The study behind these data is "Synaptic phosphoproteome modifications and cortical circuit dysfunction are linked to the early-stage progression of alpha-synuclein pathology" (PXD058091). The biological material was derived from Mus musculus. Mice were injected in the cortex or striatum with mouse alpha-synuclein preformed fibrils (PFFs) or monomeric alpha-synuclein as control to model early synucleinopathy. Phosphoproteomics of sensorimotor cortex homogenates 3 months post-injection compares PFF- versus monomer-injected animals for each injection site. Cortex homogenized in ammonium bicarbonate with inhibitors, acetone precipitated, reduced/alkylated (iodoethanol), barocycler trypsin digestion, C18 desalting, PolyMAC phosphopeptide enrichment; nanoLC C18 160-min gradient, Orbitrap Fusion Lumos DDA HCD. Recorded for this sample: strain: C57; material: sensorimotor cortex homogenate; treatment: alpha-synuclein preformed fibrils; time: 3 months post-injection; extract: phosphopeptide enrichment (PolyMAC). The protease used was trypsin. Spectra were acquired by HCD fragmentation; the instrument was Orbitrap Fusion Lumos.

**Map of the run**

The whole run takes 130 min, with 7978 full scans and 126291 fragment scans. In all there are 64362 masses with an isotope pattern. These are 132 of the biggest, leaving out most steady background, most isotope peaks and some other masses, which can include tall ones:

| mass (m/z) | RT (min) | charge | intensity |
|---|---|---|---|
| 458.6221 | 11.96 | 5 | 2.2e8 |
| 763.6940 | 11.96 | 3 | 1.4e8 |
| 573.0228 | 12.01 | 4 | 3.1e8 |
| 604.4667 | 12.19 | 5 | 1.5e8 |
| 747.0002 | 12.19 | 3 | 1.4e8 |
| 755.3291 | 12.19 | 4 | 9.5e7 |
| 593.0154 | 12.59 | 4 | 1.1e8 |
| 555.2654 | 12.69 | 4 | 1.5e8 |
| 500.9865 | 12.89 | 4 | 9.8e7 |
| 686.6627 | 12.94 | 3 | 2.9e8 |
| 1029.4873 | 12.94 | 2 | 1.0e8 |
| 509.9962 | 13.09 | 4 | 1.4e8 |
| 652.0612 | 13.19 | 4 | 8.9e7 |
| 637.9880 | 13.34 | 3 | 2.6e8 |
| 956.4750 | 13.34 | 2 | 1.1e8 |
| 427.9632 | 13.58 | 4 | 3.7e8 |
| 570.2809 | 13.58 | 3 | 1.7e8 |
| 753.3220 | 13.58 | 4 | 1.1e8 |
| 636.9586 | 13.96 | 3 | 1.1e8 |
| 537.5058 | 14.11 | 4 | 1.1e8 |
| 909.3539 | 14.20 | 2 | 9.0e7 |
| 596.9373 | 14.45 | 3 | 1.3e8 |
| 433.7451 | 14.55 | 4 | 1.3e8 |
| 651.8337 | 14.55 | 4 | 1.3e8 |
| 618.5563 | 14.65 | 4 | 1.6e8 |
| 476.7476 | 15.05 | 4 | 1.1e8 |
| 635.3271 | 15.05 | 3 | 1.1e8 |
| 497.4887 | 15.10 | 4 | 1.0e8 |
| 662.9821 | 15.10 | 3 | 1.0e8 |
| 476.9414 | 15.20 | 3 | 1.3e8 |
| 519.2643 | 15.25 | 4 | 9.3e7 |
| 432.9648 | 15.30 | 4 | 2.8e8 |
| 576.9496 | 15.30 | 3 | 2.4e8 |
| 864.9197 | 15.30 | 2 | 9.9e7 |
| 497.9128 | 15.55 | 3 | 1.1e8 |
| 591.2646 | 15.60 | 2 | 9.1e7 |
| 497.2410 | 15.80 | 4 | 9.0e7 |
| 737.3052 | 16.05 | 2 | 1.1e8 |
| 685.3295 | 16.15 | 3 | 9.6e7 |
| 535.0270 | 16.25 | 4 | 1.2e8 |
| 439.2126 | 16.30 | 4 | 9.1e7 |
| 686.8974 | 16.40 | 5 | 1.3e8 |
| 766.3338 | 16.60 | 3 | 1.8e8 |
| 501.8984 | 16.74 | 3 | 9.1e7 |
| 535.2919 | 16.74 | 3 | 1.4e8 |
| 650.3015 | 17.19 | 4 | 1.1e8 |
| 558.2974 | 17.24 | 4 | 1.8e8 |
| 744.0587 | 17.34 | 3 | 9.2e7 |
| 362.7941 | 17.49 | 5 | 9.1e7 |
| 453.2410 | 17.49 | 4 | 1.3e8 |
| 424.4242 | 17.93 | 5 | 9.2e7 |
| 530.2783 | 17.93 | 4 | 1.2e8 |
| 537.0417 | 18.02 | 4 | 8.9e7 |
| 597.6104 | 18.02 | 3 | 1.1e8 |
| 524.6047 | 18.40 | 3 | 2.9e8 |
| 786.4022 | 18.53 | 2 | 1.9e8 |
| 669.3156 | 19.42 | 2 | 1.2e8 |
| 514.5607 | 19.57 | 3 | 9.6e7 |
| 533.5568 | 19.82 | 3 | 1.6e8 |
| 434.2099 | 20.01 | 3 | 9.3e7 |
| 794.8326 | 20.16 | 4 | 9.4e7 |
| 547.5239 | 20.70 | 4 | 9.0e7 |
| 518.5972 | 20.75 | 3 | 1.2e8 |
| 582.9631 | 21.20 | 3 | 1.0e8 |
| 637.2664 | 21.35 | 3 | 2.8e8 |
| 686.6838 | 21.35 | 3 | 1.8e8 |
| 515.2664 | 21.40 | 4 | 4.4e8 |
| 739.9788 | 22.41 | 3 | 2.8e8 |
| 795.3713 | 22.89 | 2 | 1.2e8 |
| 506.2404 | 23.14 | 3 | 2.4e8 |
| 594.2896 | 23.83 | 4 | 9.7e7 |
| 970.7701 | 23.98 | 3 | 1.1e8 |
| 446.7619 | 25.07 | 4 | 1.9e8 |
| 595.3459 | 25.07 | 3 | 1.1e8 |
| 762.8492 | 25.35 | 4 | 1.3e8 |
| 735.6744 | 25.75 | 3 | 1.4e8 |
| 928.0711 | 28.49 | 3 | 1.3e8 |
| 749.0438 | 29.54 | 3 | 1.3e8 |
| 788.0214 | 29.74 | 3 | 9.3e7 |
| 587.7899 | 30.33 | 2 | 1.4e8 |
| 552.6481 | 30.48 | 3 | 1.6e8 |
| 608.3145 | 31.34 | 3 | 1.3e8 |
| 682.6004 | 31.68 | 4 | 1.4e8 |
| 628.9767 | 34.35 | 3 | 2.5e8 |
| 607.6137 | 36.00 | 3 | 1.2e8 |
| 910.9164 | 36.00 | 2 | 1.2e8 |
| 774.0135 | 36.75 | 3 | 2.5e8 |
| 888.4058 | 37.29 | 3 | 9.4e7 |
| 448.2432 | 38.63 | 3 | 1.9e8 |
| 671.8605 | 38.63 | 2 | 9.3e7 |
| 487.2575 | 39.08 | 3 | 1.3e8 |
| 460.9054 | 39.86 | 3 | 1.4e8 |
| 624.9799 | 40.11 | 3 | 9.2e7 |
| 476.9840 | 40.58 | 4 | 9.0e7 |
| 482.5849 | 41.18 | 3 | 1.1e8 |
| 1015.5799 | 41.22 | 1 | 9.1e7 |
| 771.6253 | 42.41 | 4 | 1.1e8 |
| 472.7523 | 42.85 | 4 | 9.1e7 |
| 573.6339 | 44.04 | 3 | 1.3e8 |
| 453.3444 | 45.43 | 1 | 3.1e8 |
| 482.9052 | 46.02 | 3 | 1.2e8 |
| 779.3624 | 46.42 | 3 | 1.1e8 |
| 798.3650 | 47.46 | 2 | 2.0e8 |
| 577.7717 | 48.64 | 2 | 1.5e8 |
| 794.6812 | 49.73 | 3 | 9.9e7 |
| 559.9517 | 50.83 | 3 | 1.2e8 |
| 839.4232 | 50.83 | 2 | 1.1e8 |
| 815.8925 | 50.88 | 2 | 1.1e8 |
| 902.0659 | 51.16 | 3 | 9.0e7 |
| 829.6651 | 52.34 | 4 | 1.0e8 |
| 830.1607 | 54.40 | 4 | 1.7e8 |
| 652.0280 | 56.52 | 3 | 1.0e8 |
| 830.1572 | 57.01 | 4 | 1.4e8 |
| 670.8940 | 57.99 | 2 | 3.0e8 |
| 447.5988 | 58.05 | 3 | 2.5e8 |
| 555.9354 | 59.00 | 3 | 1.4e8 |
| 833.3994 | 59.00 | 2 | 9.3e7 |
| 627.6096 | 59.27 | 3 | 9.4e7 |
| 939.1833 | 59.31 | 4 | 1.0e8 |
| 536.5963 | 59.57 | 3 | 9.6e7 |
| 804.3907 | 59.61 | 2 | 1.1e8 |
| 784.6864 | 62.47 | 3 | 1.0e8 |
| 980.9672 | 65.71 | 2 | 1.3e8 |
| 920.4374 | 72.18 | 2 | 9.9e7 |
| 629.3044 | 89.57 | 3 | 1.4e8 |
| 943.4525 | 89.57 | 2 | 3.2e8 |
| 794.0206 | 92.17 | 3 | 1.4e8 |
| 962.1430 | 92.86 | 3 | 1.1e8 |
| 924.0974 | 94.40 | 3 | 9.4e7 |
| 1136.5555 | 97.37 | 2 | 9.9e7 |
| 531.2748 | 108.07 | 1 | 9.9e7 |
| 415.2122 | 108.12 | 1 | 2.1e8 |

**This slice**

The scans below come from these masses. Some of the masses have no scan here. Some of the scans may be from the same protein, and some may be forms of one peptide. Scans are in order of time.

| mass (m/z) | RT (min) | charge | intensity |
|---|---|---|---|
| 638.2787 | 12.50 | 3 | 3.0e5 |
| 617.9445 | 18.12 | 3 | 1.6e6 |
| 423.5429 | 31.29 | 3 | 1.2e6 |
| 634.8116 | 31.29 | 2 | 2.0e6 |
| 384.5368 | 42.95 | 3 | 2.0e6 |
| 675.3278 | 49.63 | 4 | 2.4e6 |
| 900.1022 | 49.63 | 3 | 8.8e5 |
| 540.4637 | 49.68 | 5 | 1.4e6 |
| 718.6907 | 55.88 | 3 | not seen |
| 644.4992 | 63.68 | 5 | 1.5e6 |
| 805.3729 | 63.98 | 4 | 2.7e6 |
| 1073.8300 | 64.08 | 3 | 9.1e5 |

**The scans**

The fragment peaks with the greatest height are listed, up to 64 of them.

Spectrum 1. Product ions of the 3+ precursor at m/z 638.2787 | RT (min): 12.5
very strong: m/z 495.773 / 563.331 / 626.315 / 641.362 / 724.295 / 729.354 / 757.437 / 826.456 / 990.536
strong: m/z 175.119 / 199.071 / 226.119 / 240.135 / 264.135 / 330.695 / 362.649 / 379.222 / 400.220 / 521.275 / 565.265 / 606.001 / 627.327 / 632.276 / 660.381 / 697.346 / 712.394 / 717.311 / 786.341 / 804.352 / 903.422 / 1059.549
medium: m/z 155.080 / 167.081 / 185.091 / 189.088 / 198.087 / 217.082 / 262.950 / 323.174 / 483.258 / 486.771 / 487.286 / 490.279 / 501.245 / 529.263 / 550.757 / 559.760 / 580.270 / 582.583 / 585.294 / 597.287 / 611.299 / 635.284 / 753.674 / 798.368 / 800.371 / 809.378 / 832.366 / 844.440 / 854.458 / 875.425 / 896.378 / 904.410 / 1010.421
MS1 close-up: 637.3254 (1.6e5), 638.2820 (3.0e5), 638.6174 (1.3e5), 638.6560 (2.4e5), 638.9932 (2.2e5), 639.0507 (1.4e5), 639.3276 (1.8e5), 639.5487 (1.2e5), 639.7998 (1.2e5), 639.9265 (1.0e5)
Possible identities:
  SREQSESVNTAPESPS(ph)K, fair
  SREQSESVNTAPES(ph)PSK, speculative
Too few site-determining ions to place the modification firmly.
Assigned peaks (top candidate): 724.30 is y6 | 626.32 is y6-98 | 804.35 is b7 | 903.42 is b8 | 717.31 is b6 | 632.28 is p-18(3+) | 786.34 is b7-18 | 362.65 is y6(2+) | 400.22 is y4-98 | 697.35 is y7-98 | 550.76 is b10-18(2+) | 1010.42 is y9 | 501.25 is b4 | 904.41 is y16-18(2+) | 529.26 is y5-98 | 559.76 is b10(2+) | 800.37 is b15(2+) | 875.43 is a8 | 635.28 is b12-17(2+) | 896.38 is y8

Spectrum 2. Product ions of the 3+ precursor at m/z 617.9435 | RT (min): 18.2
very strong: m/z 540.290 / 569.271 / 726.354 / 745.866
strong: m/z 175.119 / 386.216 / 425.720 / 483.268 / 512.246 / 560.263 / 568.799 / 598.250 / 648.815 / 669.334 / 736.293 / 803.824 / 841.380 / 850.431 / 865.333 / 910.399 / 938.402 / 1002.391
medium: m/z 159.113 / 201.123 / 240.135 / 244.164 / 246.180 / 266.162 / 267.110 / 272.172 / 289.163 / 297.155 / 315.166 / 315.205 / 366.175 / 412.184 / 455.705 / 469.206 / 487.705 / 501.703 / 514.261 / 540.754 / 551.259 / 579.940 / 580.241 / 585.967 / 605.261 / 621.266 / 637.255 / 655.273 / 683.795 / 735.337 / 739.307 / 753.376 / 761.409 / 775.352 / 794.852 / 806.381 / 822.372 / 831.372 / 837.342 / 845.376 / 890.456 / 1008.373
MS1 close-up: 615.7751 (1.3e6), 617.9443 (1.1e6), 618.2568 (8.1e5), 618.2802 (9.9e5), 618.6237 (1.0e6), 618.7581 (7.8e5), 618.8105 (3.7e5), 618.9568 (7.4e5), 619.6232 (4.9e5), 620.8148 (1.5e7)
Possible identities:
  N(deam)GRYEDEHPSYQEVK, good
Assigned peaks: 850.43 is y7 | 865.33 is b7 | 736.29 is b6 | 1002.39 is b8 | 803.82 is b13(2+) | 425.72 is y7(2+) | 605.26 is int(PSYQE) | 501.70 is b8(2+) | 739.31 is b12(2+) | 753.38 is y6 | 246.18 is y2 | 621.27 is b5 | 831.37 is y13-18(2+) | 837.34 is a7

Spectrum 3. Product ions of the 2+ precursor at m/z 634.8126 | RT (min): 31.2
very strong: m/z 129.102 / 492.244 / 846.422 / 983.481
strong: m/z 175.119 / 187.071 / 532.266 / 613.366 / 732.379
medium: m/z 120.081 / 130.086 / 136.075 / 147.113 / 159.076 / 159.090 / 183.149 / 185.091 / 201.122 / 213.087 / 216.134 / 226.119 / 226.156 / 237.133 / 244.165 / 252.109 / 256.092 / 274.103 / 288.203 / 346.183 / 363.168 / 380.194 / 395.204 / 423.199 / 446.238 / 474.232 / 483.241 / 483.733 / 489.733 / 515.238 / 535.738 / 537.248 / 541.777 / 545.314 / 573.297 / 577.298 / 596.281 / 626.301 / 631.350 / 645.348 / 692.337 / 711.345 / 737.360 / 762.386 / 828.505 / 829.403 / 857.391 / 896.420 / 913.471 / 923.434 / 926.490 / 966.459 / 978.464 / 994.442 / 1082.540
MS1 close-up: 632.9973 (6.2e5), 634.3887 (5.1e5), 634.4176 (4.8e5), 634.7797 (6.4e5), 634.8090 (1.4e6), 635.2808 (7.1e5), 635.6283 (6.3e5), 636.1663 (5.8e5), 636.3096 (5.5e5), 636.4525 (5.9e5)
Possible identities:
  DAVHNSLWGNR, firm
Assigned peaks: 846.42 is y7 | 492.24 is y8(2+) | 983.48 is y8 | 732.38 is y6 | 175.12 is y1 | 532.27 is y4 | 187.07 is b2 | 423.20 is b4 | 483.73 is y8-17(2+) | 252.11 is int(HN) | 541.78 is y9(2+) | 626.30 is p-17(2+) | 346.18 is y3 | 645.35 is y5 | 829.40 is y7-17 | 159.08 is a2 | 395.20 is a4 | 237.13 is int(VH) | 483.24 is y8-18(2+) | 537.25 is b5 | 966.46 is y8-17 | 577.30 is y10(2+) | 923.43 is b8 | 515.24 is y4-17 | 737.36 is b7 | 1082.54 is y9 | 201.12 is int(SL) | 159.09 is imm. W

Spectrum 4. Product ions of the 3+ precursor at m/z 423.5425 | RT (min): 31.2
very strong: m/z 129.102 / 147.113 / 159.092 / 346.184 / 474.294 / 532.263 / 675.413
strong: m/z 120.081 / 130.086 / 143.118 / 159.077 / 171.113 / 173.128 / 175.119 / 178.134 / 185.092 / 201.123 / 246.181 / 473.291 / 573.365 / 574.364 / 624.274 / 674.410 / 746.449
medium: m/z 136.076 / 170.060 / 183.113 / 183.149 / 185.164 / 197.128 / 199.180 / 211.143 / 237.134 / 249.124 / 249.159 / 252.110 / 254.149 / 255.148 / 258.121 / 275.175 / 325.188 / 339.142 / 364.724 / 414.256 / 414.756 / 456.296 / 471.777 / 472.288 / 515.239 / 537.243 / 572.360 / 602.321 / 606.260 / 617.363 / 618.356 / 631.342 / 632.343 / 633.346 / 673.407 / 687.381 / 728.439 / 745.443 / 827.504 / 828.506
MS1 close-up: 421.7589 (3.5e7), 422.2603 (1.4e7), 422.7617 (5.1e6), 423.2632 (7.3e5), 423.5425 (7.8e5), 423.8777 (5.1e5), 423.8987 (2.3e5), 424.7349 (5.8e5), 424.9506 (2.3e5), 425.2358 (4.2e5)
Same neutral mass as scan 3, at another charge and at about the same time. Shared peaks include that scan's b5, y1, y3 and y4.
Possible identities:
  DAVHNSLWGNR, firm
Assigned peaks: 532.26 is y4 | 346.18 is y3 | 159.09 is imm. W | 175.12 is y1 | 624.27 is b6 | 159.08 is a2 | 258.12 is y4-17(2+) | 537.24 is b5 | 339.14 is int(HNS) | 606.26 is b6-18 | 515.24 is y4-17

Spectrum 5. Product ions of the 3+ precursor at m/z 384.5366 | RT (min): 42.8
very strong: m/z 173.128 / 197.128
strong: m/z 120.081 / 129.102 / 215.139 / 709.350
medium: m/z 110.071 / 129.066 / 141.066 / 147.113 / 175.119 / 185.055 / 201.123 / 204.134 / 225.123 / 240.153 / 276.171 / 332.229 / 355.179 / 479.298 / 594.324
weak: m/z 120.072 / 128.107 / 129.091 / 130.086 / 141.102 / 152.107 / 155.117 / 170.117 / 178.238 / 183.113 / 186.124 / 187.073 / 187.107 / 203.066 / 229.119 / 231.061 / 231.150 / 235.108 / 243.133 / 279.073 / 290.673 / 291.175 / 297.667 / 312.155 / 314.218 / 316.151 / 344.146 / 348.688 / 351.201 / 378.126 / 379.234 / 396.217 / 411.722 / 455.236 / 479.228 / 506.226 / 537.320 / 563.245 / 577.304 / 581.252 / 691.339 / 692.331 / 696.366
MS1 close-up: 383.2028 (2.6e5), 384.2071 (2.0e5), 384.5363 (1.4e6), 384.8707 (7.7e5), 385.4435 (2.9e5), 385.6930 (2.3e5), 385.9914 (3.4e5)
Possible identities:
  ELSLDDFKGK, firm
Assigned peaks: 129.10 is y1-18 | 709.35 is y6 | 120.08 is imm. F | 215.14 is a2 | 479.30 is y4 | 204.13 is y2 | 332.23 is y3 | 594.32 is y5 | 240.15 is y4(2+) | 225.12 is b2-18 | 355.18 is y6(2+) | 147.11 is y1 | 411.72 is y7(2+) | 691.34 is y6-18 | 186.12 is y2-18 | 692.33 is y6-17 | 297.67 is y5(2+) | 344.15 is int(LDD) | 314.22 is y3-18 | 187.11 is y2-17 | 130.09 is y1-17 | 455.24 is y8(2+) | 378.13 is int(DDF) | 312.16 is b3-18 | 316.15 is int(SLD) | 577.30 is y5-17 | 243.13 is b2 | 506.23 is int(DDFK)

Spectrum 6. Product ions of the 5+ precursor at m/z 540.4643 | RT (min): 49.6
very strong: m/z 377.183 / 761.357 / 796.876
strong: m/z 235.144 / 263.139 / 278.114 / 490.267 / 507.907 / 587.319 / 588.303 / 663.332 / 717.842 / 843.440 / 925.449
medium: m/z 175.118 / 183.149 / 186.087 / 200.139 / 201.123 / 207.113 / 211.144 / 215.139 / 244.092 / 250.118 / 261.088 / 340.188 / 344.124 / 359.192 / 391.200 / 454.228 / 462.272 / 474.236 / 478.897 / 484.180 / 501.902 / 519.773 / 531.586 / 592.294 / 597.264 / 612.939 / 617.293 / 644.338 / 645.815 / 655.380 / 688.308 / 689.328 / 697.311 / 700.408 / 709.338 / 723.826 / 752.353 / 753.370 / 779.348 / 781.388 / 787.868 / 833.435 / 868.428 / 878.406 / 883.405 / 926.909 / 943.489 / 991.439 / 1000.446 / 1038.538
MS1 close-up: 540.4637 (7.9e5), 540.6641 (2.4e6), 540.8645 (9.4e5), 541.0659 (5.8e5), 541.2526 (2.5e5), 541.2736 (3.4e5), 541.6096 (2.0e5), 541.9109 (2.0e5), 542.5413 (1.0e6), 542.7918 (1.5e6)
Possible identities:
  VYNIPLENYASGSDHLGSHERPDK, firm
Assigned peaks: 761.36 is y14(2+) | 377.18 is b3 | 796.88 is y15(2+) | 717.84 is y13(2+) | 507.91 is y14(3+) | 925.45 is y8 | 588.30 is y10(2+) | 490.27 is b4 | 278.11 is int(YN) | 235.14 is a2 | 587.32 is b5 | 263.14 is b2 | 250.12 is int(YN-28) | 531.59 is y15(3+) | 183.15 is int(IP-28) | 462.27 is a4 | 752.35 is y14-18(2+) | 454.23 is y8-18(2+) | 340.19 is int(PLE) | 689.33 is y12(2+) | 478.90 is y13(3+) | 211.14 is int(IP) | 1038.54 is y9 | 878.41 is y16(2+) | 519.77 is y9(2+) | 391.20 is y6(2+) | 781.39 is y6 | 359.19 is y3 | 787.87 is y15-18(2+) | 868.43 is y7 | 991.44 is y18-17(2+) | 617.29 is int(PLENY) | 943.49 is b8 | 645.82 is y11(2+) | 644.34 is y5 | 700.41 is b6 | 244.09 is int(EN) | 926.91 is y17-17(2+)
Probable co-eluting peptide: KADIGVAMGIAGSDVSK, charge 3, m/z 540.29; its peaks: 200.14 is b2 | 592.29 is y6 | 655.38 is b7 | 663.33 is y7 | 833.44 is y9 | 843.44 is b9

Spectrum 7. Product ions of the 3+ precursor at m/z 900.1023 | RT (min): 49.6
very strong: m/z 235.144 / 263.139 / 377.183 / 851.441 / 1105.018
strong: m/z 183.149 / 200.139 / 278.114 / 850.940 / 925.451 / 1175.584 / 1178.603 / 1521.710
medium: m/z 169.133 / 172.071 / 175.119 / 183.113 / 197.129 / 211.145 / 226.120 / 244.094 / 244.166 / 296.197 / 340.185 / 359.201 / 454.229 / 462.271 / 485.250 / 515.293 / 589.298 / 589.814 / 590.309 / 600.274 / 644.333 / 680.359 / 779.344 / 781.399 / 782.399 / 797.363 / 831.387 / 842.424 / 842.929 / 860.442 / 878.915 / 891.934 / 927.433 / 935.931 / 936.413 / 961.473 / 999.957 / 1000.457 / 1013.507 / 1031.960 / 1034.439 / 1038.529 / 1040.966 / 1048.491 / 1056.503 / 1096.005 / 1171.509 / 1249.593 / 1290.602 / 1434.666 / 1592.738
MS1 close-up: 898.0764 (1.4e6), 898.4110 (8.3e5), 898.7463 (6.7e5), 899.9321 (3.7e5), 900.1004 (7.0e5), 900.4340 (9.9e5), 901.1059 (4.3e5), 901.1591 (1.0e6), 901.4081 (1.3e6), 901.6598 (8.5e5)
Same neutral mass as scan 6, in a different charge state and at about the same time. The peaks in common include that scan's b2, b3, y5, y6, y8 and y9.
Possible identities:
  VYNIPLENYASGSDHLGSHERPDK, firm
Assigned peaks: 377.18 is b3 | 235.14 is a2 | 1105.02 is y20(2+) | 263.14 is b2 | 278.11 is int(YN) | 925.45 is y8 | 1175.58 is y10 | 183.15 is int(IP-28) | 1521.71 is y14 | 211.15 is int(IP) | 1592.74 is y15 | 1096.01 is y20-18(2+) | 1038.53 is y9 | 1434.67 is y13 | 781.40 is y6 | 1000.46 is y18(2+) isotope | 454.23 is y8-18(2+) | 1056.50 is y19(2+) | 999.96 is y18(2+) | 515.29 is y4 | 340.19 is int(PLE) | 244.09 is int(EN) | 644.33 is y5 | 878.92 is b16-17(2+) | 1290.60 is y11

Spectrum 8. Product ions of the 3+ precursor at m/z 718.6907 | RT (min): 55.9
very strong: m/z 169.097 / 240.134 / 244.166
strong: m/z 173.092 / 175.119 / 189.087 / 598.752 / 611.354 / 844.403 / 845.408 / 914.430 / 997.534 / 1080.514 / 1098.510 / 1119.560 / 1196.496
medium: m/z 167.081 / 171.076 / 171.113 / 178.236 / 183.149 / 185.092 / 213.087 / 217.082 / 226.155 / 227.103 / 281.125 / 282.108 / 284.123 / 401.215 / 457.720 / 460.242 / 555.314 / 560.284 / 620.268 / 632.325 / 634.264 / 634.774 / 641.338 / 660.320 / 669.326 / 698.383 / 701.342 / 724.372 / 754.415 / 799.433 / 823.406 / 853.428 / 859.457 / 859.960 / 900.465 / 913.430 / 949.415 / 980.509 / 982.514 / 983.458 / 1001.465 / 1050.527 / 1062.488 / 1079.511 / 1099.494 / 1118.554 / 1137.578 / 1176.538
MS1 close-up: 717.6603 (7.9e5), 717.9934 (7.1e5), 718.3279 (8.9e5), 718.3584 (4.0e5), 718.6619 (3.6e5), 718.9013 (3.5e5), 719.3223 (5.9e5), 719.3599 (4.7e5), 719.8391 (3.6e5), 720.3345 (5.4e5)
Possible identities:
  TAFPSKLETT(ph)PTTSPLPER selected as M+1, tentative
  TAFPS(ph)KLETTPTTSPLPER selected as M+1, speculative
  TAFPSKLET(ph)TPTTSPLPER selected as M+1, speculative
Too few site-determining ions to place the modification firmly.
Assigned peaks (top candidate): 611.35 is y5 | 173.09 is b2 | 175.12 is y1 | 997.53 is y9 | 799.43 is y7 | 698.38 is y6 | 980.51 is y9-17 | 401.22 is y3

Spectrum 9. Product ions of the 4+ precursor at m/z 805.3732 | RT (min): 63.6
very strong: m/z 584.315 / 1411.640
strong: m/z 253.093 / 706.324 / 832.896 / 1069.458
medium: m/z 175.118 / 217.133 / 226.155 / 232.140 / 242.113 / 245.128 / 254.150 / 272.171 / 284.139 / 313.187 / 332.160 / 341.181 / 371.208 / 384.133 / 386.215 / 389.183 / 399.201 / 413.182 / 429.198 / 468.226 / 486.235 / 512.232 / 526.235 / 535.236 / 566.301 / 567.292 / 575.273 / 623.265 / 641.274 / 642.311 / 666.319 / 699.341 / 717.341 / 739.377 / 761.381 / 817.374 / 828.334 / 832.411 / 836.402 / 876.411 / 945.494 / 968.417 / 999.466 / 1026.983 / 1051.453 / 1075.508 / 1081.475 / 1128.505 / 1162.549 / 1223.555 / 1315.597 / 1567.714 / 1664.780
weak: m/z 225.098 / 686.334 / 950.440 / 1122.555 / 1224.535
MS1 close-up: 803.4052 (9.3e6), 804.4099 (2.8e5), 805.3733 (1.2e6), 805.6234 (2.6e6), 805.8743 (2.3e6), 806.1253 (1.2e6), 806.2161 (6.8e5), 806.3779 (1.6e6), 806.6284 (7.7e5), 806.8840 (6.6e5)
Possible identities:
  DHMKEPTETPGPFSPGVPWEYHDPTPNR, firm
Assigned peaks: 584.32 is y5 | 1411.64 is y11 | 706.32 is y11(2+) | 253.09 is b2 | 832.90 is y14(2+) | 1069.46 is b9 | 999.47 is y8 | 828.33 is int(PWEYHD) | 384.13 is b3 | 217.13 is int(PF-28) | 641.27 is b5 | 413.18 is int(PWE) | 699.34 is y6 | 836.40 is y7 | 623.27 is b5-18 | 1664.78 is y14 | 1128.51 is y9 | 1051.45 is b9-18 | 486.24 is int(MKEP) | 876.41 is y15(2+) | 332.16 is int(PFS) | 968.42 is b8 | 242.11 is int(SPG) | 717.34 is y19(3+) | 1075.51 is y19(2+) | 245.13 is int(PF) | 175.12 is y1 | 284.14 is int(PW) | 254.15 is int(PGV) | 389.18 is int(MKE) | 512.23 is b4 | 526.24 is b9-18(2+) | 386.22 is y3 | 399.20 is int(PGPF) | 535.24 is b9(2+) | 567.29 is y5-17 | 817.37 is b15-18(2+) | 341.18 is int(SPGV) | 429.20 is int(PTET) | 566.30 is y5-18 | 1026.98 is y18(2+) | 225.10 is a2

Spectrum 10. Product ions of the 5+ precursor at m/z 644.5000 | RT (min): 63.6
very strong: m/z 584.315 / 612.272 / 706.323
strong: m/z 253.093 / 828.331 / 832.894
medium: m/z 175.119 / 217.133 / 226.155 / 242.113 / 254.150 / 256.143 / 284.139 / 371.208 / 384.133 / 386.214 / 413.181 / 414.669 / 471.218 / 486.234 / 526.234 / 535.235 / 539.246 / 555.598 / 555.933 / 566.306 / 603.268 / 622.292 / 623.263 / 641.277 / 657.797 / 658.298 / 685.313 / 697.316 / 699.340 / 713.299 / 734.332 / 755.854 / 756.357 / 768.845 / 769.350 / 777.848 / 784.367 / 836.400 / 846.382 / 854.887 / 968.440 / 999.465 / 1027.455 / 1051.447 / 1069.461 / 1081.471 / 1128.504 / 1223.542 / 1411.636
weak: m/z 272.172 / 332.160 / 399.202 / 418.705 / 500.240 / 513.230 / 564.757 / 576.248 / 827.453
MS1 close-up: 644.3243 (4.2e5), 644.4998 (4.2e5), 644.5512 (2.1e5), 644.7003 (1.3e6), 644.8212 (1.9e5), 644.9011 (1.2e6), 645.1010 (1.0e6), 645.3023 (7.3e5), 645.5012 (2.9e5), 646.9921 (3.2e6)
Same neutral mass as scan 9, at another charge and at about the same time. Shared peaks include scan 9's y5, y6, y7, y8, y9, y11, y11(2+) and y14(2+).
Possible identities:
  DHMKEPTETPGPFSPGVPWEYHDPTPNR, firm
Assigned peaks: 706.32 is y11(2+) | 584.32 is y5 | 612.27 is b11(2+) | 828.33 is int(PWEYHD) | 832.89 is y14(2+) | 253.09 is b2 | 1069.46 is b9 | 999.47 is y8 | 603.27 is b11-18(2+) | 836.40 is y7 | 699.34 is y6 | 1128.50 is y9 | 284.14 is int(PW) | 658.30 is y10(2+) isotope | 1411.64 is y11 | 471.22 is y11(3+) | 657.80 is y10(2+) | 413.18 is int(PWE) | 555.93 is y14(3+) isotope | 535.24 is b9(2+) | 254.15 is int(PGV) | 784.37 is y13(2+) | 386.21 is y3 | 555.60 is y14(3+) | 777.85 is b14(2+) | 769.35 is b14-18(2+) isotope | 175.12 is y1 | 734.33 is b13(2+) | 854.89 is b16(2+) | 641.28 is b5 | 768.85 is b14-18(2+) | 1051.45 is b9-18 | 384.13 is b3 | 486.23 is int(MKEP) | 256.14 is int(PW-28) | 242.11 is int(SPG) | 756.36 is y12(2+) isotope | 1223.54 is b11 | 566.31 is y5-18 | 526.23 is b9-18(2+) | 623.26 is b5-18 | 697.32 is y11-18(2+) | 713.30 is int(PWEYH) | 755.85 is y12(2+) | 564.76 is y9(2+) | 576.25 is int(PWEY) | 399.20 is int(PGPF) | 500.24 is y8(2+) | 418.71 is y7(2+) | 332.16 is int(PFS)

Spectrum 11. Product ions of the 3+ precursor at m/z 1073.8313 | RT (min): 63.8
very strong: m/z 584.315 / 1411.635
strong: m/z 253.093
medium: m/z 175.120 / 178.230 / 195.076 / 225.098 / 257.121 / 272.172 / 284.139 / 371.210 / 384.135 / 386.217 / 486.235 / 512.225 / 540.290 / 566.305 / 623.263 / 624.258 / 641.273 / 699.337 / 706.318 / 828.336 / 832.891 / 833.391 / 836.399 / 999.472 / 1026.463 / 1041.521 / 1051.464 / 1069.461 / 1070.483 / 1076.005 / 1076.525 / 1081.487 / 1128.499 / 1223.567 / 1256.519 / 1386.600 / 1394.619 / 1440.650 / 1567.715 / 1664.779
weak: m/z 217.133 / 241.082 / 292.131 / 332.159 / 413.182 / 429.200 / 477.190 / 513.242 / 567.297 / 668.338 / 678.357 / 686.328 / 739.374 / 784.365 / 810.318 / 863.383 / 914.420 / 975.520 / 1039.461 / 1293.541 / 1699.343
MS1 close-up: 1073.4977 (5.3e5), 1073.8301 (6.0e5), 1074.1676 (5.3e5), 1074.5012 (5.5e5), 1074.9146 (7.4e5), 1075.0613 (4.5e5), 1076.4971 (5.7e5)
Possible identities:
  DHMKEPTETPGPFSPGVPWEYHDPTPNR selected as M+1, firm
Assigned peaks: 584.32 is y5 | 1411.64 is y11 | 253.09 is b2 | 384.14 is b3 | 1664.78 is y14 | 623.26 is b5-18 | 1069.46 is b9 | 706.32 is y11(2+) | 999.47 is y8 | 641.27 is b5 | 1128.50 is y9 | 486.24 is int(MKEP) | 836.40 is y7 | 1051.46 is b9-18 | 699.34 is y6 | 386.22 is y3 | 833.39 is y14(2+) isotope | 512.23 is b4 | 175.12 is y1 | 1567.72 is y13 | 832.89 is y14(2+) | 1394.62 is y11-17 | 566.31 is y5-18 | 284.14 is int(PW) | 225.10 is a2 | 784.37 is y13(2+) | 413.18 is int(PWE) | 567.30 is y5-17 | 332.16 is int(PFS) | 429.20 is int(PTET)

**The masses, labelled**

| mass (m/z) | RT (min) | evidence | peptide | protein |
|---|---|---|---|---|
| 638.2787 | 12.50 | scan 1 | SREQSESVNTAPESPS(ph)K (site uncertain) | Brap |
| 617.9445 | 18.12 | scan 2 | N(deam)GRYEDEHPSYQEVK | Lrrc7 |
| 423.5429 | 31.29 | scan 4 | DAVHNSLWGNR | Lrrc7 |
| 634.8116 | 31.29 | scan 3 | DAVHNSLWGNR | Lrrc7 |
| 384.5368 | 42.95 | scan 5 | ELSLDDFKGK | Prdx3 |
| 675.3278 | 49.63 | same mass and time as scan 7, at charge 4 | VYNIPLENYASGSDHLGSHERPDK | Lrrc7 |
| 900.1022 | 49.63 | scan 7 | VYNIPLENYASGSDHLGSHERPDK | Lrrc7 |
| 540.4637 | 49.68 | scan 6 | VYNIPLENYASGSDHLGSHERPDK | Lrrc7 |
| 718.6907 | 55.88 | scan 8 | TAFPSKLETT(ph)PTTSPLPER selected as M+1 (site uncertain) | Lrrc7 |
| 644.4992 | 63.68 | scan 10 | DHMKEPTETPGPFSPGVPWEYHDPTPNR | Lrrc7 |
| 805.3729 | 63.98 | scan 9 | DHMKEPTETPGPFSPGVPWEYHDPTPNR | Lrrc7 |
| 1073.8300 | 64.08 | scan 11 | DHMKEPTETPGPFSPGVPWEYHDPTPNR selected as M+1 | Lrrc7 |

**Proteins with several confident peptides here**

- Scans 2, 3, 4, 6, 7, 8, 9, 10 and 11: 5 peptides of Leucine-rich repeat-containing protein 7 (Lrrc7, Q80TE7). These scans cover residues 715-725, 856-874, 876-903, 960-983 and 1169-1183 of its 1490 residues.